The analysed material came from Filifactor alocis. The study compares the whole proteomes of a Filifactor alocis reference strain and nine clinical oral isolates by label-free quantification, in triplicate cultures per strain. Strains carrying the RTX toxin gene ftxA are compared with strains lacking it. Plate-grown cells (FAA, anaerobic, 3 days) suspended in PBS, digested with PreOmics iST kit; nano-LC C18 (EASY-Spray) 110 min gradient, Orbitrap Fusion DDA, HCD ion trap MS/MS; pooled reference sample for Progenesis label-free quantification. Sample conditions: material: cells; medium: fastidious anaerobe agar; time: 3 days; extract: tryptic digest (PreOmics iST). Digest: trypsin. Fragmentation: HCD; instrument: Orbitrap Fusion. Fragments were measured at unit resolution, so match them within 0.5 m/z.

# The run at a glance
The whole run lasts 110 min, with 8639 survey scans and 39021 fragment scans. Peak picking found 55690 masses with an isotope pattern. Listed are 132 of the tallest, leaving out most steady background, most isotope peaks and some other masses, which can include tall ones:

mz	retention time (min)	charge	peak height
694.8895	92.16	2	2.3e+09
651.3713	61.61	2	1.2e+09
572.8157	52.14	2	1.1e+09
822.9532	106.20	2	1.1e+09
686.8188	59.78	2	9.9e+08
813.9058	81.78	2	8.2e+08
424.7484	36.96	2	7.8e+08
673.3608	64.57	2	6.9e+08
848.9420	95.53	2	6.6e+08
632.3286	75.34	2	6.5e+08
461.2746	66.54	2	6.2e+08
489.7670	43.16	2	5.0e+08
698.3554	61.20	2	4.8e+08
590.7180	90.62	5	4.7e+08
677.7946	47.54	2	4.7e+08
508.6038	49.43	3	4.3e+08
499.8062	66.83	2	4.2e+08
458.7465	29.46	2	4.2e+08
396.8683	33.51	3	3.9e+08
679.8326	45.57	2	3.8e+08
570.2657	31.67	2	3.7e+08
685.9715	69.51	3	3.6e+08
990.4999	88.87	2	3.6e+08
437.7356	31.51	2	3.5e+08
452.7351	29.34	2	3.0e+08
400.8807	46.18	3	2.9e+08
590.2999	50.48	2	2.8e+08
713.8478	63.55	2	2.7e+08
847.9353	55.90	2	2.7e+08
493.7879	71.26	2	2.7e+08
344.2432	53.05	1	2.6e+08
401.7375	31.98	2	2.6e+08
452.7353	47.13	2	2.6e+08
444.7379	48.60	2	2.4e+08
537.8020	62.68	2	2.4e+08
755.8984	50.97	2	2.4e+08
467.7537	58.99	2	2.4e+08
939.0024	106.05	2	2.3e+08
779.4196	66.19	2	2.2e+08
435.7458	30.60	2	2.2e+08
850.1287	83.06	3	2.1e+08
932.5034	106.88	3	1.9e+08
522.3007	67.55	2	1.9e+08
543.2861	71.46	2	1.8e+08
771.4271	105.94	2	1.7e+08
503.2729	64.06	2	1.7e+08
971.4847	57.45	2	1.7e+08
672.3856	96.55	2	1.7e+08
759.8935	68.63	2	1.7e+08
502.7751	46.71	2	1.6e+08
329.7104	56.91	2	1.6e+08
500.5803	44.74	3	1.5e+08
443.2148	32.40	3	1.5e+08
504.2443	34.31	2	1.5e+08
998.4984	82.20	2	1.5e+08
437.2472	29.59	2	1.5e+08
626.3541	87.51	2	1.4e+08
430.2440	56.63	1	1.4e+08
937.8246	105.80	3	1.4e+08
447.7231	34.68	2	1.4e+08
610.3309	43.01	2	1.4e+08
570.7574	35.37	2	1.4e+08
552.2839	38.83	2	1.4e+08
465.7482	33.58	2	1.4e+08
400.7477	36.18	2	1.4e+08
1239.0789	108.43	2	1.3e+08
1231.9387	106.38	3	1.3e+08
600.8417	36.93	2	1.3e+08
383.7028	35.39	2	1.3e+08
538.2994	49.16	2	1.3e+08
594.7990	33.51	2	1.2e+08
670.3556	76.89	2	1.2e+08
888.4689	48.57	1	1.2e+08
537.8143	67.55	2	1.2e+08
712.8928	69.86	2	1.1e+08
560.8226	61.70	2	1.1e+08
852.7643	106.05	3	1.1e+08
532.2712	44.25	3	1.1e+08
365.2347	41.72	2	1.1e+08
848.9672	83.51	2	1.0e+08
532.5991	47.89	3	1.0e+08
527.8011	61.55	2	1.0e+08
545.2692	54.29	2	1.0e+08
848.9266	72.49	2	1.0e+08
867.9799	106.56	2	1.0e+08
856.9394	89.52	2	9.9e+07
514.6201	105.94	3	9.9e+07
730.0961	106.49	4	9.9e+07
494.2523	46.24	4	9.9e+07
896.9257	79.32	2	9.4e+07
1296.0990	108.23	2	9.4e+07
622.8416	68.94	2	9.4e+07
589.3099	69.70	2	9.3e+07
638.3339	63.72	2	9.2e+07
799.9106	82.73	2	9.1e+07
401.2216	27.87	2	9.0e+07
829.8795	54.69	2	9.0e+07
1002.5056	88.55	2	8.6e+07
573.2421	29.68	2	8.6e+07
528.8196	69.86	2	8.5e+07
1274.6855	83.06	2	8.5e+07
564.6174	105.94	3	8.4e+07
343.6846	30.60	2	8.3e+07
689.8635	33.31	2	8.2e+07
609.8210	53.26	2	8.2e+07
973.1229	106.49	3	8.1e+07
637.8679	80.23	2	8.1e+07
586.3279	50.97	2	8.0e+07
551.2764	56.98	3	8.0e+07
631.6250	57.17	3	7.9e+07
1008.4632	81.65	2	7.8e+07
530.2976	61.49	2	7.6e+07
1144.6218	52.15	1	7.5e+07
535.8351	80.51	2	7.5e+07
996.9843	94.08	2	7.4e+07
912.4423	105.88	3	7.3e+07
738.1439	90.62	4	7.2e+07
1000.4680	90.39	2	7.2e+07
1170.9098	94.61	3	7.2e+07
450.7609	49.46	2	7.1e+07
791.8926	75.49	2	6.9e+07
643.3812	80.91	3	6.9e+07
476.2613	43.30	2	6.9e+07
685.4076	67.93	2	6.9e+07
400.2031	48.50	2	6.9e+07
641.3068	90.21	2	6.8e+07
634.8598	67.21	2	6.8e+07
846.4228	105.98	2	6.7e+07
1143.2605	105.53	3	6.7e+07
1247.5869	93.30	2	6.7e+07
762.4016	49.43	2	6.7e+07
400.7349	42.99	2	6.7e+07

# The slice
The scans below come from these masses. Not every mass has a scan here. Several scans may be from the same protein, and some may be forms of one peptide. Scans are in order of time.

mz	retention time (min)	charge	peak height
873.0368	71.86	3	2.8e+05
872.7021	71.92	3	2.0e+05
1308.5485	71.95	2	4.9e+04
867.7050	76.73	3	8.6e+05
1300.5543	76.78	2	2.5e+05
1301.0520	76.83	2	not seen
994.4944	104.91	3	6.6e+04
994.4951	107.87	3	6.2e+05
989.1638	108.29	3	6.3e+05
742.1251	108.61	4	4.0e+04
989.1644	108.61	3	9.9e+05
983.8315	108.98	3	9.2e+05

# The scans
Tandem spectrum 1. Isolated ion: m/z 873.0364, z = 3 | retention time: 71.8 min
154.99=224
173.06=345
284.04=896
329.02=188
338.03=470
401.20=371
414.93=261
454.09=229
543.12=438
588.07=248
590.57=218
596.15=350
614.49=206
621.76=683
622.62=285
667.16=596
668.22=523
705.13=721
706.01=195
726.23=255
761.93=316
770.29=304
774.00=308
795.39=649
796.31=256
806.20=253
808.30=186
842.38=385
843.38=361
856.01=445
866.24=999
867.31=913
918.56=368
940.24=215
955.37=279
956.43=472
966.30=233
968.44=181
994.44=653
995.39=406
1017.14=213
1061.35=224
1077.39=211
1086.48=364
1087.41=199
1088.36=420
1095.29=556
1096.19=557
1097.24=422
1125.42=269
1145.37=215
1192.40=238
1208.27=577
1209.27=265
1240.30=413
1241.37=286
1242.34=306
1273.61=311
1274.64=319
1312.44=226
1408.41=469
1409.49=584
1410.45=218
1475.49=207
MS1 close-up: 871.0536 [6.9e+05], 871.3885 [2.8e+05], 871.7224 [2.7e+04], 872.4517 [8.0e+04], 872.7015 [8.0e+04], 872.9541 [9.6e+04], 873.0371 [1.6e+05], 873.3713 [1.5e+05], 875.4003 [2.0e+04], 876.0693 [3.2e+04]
Rank 1: LGTEM[Oxidation]EEC[Carbamidomethyl]EIPADMQAQAEEYR picked at isotope +1 (prob. 98%)
Protein: Elongation factor G (fusA, D6GR12)
Peak labels: {"338.03": "y2", "401.20": "b4", "596.15": "y4", "667.16": "y5", "705.13": "y12++", "795.39": "y6", "796.31": "y6 13C", "806.20": "b7", "866.24": "y7", "966.30": "b8", "994.44": "y8", "995.39": "y8 13C", "1077.39": "b9-H2O", "1095.29": "b9", "1125.42": "y9", "1208.27": "b10", "1209.27": "b10 13C", "1240.30": "y10", "1241.37": "y10 13C", "1408.41": "y12"}

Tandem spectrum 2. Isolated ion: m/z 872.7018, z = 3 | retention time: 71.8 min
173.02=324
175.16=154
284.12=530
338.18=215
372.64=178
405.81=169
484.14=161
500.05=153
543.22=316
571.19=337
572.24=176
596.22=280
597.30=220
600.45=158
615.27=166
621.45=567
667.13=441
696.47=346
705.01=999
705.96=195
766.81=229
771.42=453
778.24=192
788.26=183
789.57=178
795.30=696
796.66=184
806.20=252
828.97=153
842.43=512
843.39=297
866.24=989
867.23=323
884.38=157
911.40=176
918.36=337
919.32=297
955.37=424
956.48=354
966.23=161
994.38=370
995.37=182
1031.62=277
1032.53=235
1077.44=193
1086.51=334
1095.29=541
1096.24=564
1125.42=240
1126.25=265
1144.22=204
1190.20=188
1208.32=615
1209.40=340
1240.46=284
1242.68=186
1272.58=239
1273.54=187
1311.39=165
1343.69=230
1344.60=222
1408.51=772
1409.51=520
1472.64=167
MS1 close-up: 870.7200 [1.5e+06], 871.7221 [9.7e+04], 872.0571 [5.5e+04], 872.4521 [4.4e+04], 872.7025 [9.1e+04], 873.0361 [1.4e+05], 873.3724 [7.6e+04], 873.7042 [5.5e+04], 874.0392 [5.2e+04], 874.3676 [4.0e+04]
Rank 1: LGTEM[Oxidation]EEC[Carbamidomethyl]EIPADMQAQAEEYR (prob. 99%)
Protein: Elongation factor G (fusA, D6GR12)
Peak labels: {"175.16": "y1", "338.18": "y2", "596.22": "y4", "667.13": "y5", "705.01": "y12++", "778.24": "y6-NH3 or a7", "788.26": "b7-H2O", "795.30": "y6", "806.20": "b7", "866.24": "y7", "867.23": "y7 13C", "911.40": "b16++", "966.23": "b8", "994.38": "y8", "995.37": "y8 13C", "1095.29": "b9", "1125.42": "y9", "1208.32": "b10", "1209.40": "b10 13C", "1240.46": "y10", "1311.39": "y11", "1408.51": "y12", "1409.51": "y12 13C"}

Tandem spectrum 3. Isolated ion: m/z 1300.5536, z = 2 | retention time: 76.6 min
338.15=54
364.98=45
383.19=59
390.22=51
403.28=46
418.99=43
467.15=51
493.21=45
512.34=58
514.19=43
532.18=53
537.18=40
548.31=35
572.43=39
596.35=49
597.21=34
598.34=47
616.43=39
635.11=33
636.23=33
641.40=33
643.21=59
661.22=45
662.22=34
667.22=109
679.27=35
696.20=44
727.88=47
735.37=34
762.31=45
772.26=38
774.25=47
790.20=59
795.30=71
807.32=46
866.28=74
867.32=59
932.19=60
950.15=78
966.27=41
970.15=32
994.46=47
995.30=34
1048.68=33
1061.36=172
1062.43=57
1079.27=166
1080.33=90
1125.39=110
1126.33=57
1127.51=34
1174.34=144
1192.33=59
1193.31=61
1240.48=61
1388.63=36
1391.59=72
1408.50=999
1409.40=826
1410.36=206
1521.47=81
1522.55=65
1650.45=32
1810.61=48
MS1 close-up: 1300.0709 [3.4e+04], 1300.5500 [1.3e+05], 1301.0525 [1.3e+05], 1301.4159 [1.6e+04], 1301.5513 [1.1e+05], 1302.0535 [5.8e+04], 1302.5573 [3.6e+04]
Relative to scan 2, this peptide measures about 15.99 Da lighter. The peaks in common include that scan's y2, y5, y6, y7, y8, y9, y10 and y12. Moved by the same mass: that scan's b7 to 790.20, b8 to 950.15, b9 to 1079.27, b10 to 1192.33.
Rank 1: LGTEMEEC[Carbamidomethyl]EIPADMQAQAEEYR (prob. 99%)
Protein: Elongation factor G (fusA, D6GR12)
Peak labels: {"338.15": "y2", "383.19": "b4-H2O", "467.15": "y3", "514.19": "b5-H2O", "532.18": "b5", "643.21": "b6-H2O", "661.22": "b6", "667.22": "y5", "762.31": "a7", "772.26": "b7-H2O", "790.20": "b7", "795.30": "y6", "866.28": "y7", "932.19": "b8-H2O", "950.15": "b8", "994.46": "y8", "995.30": "y8 13C", "1061.36": "b9-H2O", "1062.43": "b9-H2O 13C", "1079.27": "b9", "1080.33": "b9 13C", "1125.39": "y9", "1126.33": "y9 13C", "1174.34": "b10-H2O", "1192.33": "b10", "1240.48": "y10", "1408.50": "y12", "1409.40": "y12 13C", "1521.47": "y13", "1522.55": "y13 13C", "1810.61": "y15"}

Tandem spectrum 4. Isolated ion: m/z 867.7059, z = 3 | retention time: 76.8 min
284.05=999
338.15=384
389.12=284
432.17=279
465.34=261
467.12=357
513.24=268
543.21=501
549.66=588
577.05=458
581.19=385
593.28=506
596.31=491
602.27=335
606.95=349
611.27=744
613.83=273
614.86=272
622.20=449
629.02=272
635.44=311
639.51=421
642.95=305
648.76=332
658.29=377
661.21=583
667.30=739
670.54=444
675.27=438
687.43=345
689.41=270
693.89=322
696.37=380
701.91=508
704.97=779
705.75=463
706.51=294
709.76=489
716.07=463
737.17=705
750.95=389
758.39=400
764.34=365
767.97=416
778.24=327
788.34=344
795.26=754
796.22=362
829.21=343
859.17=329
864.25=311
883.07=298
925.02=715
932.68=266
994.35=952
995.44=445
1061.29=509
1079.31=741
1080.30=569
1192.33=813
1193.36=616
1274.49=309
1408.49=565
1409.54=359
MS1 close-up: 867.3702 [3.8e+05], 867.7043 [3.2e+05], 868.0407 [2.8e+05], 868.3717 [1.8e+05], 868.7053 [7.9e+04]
Rank 1: LGTEMEEC[Carbamidomethyl]EIPADMQAQAEEYR picked at isotope +1 (prob. 90%)
Protein: Elongation factor G (fusA, D6GR12)
Peak labels: {"338.15": "y2", "389.12": "y6-H2O++", "467.12": "y3", "596.31": "y4", "661.21": "b6", "667.30": "y5", "704.97": "y12++", "795.26": "y6", "796.22": "y6 13C", "994.35": "y8", "995.44": "y8 13C", "1061.29": "b9-H2O", "1079.31": "b9", "1080.30": "b9 13C", "1192.33": "b10", "1193.36": "b10 13C", "1408.49": "y12", "1409.54": "y12 13C"}

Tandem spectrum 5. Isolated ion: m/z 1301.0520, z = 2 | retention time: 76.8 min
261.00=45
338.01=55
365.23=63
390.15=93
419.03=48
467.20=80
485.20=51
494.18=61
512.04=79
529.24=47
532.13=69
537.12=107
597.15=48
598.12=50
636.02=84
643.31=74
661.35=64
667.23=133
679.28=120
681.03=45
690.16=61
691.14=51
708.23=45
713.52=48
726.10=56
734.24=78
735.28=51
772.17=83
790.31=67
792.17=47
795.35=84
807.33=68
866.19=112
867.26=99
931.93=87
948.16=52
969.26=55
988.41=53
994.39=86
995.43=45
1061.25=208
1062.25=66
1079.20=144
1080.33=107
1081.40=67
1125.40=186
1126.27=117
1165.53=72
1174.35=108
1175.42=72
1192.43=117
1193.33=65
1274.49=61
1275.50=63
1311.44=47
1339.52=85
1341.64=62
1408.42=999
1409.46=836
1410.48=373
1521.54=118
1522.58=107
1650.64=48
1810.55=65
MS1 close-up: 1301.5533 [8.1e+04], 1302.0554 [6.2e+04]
Rank 1: LGTEMEEC[Carbamidomethyl]EIPADMQAQAEEYR picked at isotope +1 (prob. 99%)
Protein: Elongation factor G (fusA, D6GR12)
Peak labels: {"338.01": "y2", "467.20": "y3", "532.13": "b5", "643.31": "b6-H2O", "661.35": "b6", "667.23": "y5", "772.17": "b7-H2O", "790.31": "b7", "795.35": "y6", "866.19": "y7", "994.39": "y8", "995.43": "y8 13C", "1061.25": "b9-H2O", "1062.25": "b9-H2O 13C", "1079.20": "b9", "1080.33": "b9 13C", "1125.40": "y9", "1126.27": "y9 13C", "1174.35": "b10-H2O", "1175.42": "b10-H2O 13C", "1192.43": "b10", "1193.33": "b10 13C", "1311.44": "y11", "1408.42": "y12", "1409.46": "y12 13C", "1521.54": "y13", "1522.58": "y13 13C", "1650.64": "y14", "1810.55": "y15"}

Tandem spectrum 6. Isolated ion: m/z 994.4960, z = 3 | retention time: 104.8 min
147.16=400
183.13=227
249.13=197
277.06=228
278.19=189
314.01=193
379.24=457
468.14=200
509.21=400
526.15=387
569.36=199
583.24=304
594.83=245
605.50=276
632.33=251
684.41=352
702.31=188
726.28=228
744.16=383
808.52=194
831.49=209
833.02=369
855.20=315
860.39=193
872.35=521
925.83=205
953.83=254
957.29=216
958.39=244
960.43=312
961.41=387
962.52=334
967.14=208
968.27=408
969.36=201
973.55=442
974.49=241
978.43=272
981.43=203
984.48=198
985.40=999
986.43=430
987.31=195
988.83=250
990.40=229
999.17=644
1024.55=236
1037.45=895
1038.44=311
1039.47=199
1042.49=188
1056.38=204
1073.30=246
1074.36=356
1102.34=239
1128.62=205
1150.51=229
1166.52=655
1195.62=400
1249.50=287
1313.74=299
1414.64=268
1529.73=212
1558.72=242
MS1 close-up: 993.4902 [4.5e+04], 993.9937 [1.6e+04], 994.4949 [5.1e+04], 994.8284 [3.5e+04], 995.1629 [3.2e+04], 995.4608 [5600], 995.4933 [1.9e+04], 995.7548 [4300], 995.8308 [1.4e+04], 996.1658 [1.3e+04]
Rank 1: LGANAVAM[Oxidation]QLPIGAEDTFEGM[Oxidation]IDLLTMK (prob. 99%)
Protein: Elongation factor G (fusA, D6GR12)
Peak labels: {"147.16": "y1", "379.24": "y3", "509.21": "b6-NH3", "526.15": "b6", "569.36": "a7", "605.50": "y5", "702.31": "y6-H2O", "726.28": "b8-H2O", "744.16": "b8", "872.35": "b9", "985.40": "b10", "986.43": "b10 13C", "988.83": "prec-H2O+++", "999.17": "y18++", "1037.45": "y9", "1038.44": "y9 13C", "1166.52": "y10", "1195.62": "b12", "1313.74": "y24++ or y11", "1414.64": "y12", "1529.73": "y13"}

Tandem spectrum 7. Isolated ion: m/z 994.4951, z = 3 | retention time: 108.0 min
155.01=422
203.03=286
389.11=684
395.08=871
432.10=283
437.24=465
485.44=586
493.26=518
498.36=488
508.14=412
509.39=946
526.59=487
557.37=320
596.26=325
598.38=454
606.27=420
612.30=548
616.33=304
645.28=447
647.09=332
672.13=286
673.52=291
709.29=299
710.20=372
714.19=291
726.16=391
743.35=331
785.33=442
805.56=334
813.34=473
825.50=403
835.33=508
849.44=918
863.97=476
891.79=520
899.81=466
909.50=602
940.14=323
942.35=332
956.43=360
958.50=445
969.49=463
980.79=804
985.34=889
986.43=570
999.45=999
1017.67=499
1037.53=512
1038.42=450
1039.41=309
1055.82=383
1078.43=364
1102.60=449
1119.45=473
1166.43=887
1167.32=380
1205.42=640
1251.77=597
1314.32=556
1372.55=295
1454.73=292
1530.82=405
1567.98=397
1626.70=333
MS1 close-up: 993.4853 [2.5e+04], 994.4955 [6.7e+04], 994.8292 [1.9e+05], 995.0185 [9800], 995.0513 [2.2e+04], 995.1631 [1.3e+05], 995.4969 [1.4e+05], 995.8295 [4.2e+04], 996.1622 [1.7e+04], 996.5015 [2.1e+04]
The same precursor as scan 6, but 3 min later. A modification may sit on another residue here, which would move the fragments between the two sites. Shared peaks include that scan's b10, y9, y10 and y18++.
Rank 1: LGANAVAM[Oxidation]QLPIGAEDTFEGMIDLLTM[Oxidation]K (prob. 90%)
Protein: Elongation factor G (fusA, D6GR12)
Peak labels: {"395.08": "y3", "508.14": "y4", "835.33": "b17++", "849.44": "y7", "985.34": "b10", "986.43": "b10 13C", "999.45": "y18++", "1037.53": "y9", "1055.82": "y19++", "1119.45": "y20++", "1166.43": "y10", "1167.32": "y10 13C"}

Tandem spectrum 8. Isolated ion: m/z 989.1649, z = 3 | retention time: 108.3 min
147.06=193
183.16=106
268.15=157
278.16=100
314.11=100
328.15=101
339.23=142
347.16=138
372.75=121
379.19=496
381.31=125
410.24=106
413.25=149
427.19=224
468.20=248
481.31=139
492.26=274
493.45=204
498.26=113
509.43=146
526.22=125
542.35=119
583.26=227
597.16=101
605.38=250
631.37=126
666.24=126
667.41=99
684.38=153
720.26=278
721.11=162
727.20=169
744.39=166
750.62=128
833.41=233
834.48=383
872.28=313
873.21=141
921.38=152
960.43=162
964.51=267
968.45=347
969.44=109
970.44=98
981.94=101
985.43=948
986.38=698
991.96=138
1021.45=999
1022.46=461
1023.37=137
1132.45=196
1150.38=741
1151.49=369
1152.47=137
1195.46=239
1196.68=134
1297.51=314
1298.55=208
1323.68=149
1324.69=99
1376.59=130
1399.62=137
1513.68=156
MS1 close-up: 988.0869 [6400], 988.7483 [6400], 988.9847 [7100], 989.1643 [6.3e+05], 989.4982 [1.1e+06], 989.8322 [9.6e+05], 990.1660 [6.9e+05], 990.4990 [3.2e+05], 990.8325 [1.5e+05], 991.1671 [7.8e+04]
Against scan 7, this peptide measures about 15.99 Da lighter. Shared peaks include scan 7's b10. Moved by the same mass: scan 7's y3 to 379.19, y4 to 492.26, y7 to 833.41, y9 to 1021.45, y10 to 1150.38.
Rank 1: LGANAVAM[Oxidation]QLPIGAEDTFEGMIDLLTMK (prob. 99%)
Protein: Elongation factor G (fusA, D6GR12)
Peak labels: {"147.06": "y1", "278.16": "y2", "328.15": "a4", "379.19": "y3", "427.19": "b5", "492.26": "y4", "498.26": "a6", "526.22": "b6", "597.16": "b7", "605.38": "y5", "720.26": "y6", "721.11": "y6 13C", "727.20": "b8-NH3 or b15++", "744.39": "b8", "833.41": "y7", "872.28": "b9", "873.21": "b9 13C", "964.51": "y8", "968.45": "b10-NH3", "969.44": "b10-NH3 13C", "981.94": "y18-H2O++", "985.43": "b10", "986.38": "b10 13C", "1021.45": "y9", "1022.46": "y9 13C", "1132.45": "y10-H2O", "1150.38": "y10", "1151.49": "y10 13C", "1195.46": "b12", "1297.51": "y11", "1298.55": "y11 13C", "1323.68": "b14", "1324.69": "b14 13C", "1513.68": "y13"}

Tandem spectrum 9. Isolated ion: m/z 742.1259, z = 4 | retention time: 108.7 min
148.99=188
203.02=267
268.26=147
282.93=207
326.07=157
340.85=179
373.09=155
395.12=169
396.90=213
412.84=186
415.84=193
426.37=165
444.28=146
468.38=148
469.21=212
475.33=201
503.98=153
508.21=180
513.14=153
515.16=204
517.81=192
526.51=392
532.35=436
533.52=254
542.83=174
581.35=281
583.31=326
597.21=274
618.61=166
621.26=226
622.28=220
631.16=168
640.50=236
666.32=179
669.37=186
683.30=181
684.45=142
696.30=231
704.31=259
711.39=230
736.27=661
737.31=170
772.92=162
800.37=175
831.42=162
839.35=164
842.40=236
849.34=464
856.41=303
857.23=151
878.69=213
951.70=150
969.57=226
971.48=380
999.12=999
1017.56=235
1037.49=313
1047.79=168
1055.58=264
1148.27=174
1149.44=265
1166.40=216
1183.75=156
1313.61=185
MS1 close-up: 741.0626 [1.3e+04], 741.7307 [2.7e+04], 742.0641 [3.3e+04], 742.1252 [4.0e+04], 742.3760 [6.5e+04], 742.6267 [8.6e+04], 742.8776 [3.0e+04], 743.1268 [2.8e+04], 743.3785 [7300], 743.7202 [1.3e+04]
Compared with scan 7, the neutral mass is about 15.99 Da lighter. Recurring here: scan 7's y3, y4, y7, y9, y10, y18++ and y19++. Moved by the same mass: that scan's b10 to 969.57.
Rank 1: LGANAVAMQLPIGAEDTFEGMIDLLTM[Oxidation]K (prob. 90%)
Protein: Elongation factor G (fusA, D6GR12)
Peak labels: {"395.12": "y3", "508.21": "y4", "597.21": "b7", "621.26": "y5", "736.27": "y6", "737.31": "y6 13C", "831.42": "y7-H2O", "839.35": "b9-NH3", "849.34": "y7", "856.41": "b9", "857.23": "b9 13C", "969.57": "b10", "999.12": "y18++", "1037.49": "y9", "1055.58": "y19++", "1149.44": "y10-NH3", "1166.40": "y10", "1313.61": "y11"}

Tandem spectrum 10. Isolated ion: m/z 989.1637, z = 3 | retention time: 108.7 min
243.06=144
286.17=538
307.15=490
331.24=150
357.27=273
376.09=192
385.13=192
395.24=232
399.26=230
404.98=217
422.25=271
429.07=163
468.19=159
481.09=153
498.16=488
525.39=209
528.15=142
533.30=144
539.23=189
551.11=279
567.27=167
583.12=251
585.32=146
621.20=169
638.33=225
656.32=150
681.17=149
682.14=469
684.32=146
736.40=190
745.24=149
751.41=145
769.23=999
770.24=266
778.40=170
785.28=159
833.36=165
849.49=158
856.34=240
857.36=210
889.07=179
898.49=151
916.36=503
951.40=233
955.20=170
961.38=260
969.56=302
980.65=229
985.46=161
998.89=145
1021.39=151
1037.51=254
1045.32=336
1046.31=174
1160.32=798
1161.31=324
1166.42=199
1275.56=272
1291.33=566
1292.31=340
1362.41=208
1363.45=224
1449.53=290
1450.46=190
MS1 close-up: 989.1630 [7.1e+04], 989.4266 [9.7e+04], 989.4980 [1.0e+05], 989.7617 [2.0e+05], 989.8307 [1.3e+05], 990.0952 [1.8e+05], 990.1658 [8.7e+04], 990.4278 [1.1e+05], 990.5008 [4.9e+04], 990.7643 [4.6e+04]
The same neutral mass as scan 9, in a different charge state and at about the same time. Recurring here: scan 9's b10, y3, y5, y6, y7, y9, y10 and y18++.
Rank 1: LGANAVAMQLPIGAEDTFEGMIDLLTM[Oxidation]K (prob. 90%)
Protein: Elongation factor G (fusA, D6GR12)
Peak labels: {"395.24": "y3", "399.26": "a5", "621.20": "y5", "736.40": "y6", "849.49": "y7", "969.56": "b10", "980.65": "y8", "998.89": "y18++", "1037.51": "y9", "1166.42": "y10"}

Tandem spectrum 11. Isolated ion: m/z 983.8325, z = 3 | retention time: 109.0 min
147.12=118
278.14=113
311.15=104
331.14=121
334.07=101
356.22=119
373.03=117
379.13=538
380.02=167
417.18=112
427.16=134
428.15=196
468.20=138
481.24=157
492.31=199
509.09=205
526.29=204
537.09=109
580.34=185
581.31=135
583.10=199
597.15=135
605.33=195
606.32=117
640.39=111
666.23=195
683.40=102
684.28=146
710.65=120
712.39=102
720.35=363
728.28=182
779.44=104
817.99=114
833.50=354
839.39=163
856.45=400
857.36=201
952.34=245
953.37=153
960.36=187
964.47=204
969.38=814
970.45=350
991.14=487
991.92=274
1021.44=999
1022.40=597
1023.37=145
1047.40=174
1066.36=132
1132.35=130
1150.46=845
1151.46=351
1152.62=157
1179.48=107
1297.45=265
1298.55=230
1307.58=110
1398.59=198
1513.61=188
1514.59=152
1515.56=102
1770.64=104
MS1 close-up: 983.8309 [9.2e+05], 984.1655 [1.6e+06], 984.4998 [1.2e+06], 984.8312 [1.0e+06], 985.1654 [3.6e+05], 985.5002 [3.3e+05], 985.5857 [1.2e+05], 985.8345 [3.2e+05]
Relative to scan 10, this peptide measures about 15.99 Da lighter. Recurring here: that scan's b10. Shifted by that mass: that scan's y3 to 379.13, y5 to 605.33, y6 to 720.35, y7 to 833.50, y8 to 964.47.
Rank 1: LGANAVAMQLPIGAEDTFEGMIDLLTMK (prob. 99%)
Protein: Elongation factor G (fusA, D6GR12)
Peak labels: {"147.12": "y1", "278.14": "y2", "356.22": "b4", "379.13": "y3", "380.02": "y3 13C", "417.18": "y7++", "427.16": "b5", "492.31": "y4", "526.29": "b6", "580.34": "b7-NH3", "597.15": "b7", "605.33": "y5", "720.35": "y6", "728.28": "b8", "817.99": "b17-H2O++", "833.50": "y7", "839.39": "b9-NH3", "856.45": "b9", "964.47": "y8", "969.38": "b10", "970.45": "b10 13C", "991.14": "y18++", "1021.44": "y9", "1022.40": "y9 13C", "1047.40": "y19++", "1066.36": "b11", "1150.46": "y10", "1151.46": "y10 13C", "1179.48": "b12", "1297.45": "y11 or y24++", "1307.58": "b14", "1398.59": "y12", "1513.61": "y13", "1514.59": "y13 13C", "1770.64": "y16"}

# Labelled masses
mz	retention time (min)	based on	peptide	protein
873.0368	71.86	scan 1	LGTEM[Oxidation]EEC[Carbamidomethyl]EIPADMQAQAEEYR picked at isotope +1	fusA
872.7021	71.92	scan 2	LGTEM[Oxidation]EEC[Carbamidomethyl]EIPADMQAQAEEYR	fusA
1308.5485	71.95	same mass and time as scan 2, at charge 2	LGTEM[Oxidation]EEC[Carbamidomethyl]EIPADMQAQAEEYR	fusA
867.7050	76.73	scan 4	LGTEMEEC[Carbamidomethyl]EIPADMQAQAEEYR picked at isotope +1	fusA
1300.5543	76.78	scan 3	LGTEMEEC[Carbamidomethyl]EIPADMQAQAEEYR	fusA
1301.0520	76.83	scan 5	LGTEMEEC[Carbamidomethyl]EIPADMQAQAEEYR picked at isotope +1	fusA
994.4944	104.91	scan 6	LGANAVAM[Oxidation]QLPIGAEDTFEGM[Oxidation]IDLLTMK	fusA
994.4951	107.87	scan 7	LGANAVAM[Oxidation]QLPIGAEDTFEGMIDLLTM[Oxidation]K	fusA
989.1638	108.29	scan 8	LGANAVAM[Oxidation]QLPIGAEDTFEGMIDLLTMK	fusA
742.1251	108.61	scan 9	LGANAVAMQLPIGAEDTFEGMIDLLTM[Oxidation]K	fusA
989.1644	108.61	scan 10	LGANAVAMQLPIGAEDTFEGMIDLLTM[Oxidation]K	fusA
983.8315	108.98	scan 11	LGANAVAMQLPIGAEDTFEGMIDLLTMK	fusA

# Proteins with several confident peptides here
- Scans 1, 2, 3, 4, 5, 6, 7, 8, 9, 10 and 11: 2 peptides of Elongation factor G (fusA, D6GR12). These scans cover residues 155-182 and 190-211 of its 690 residues.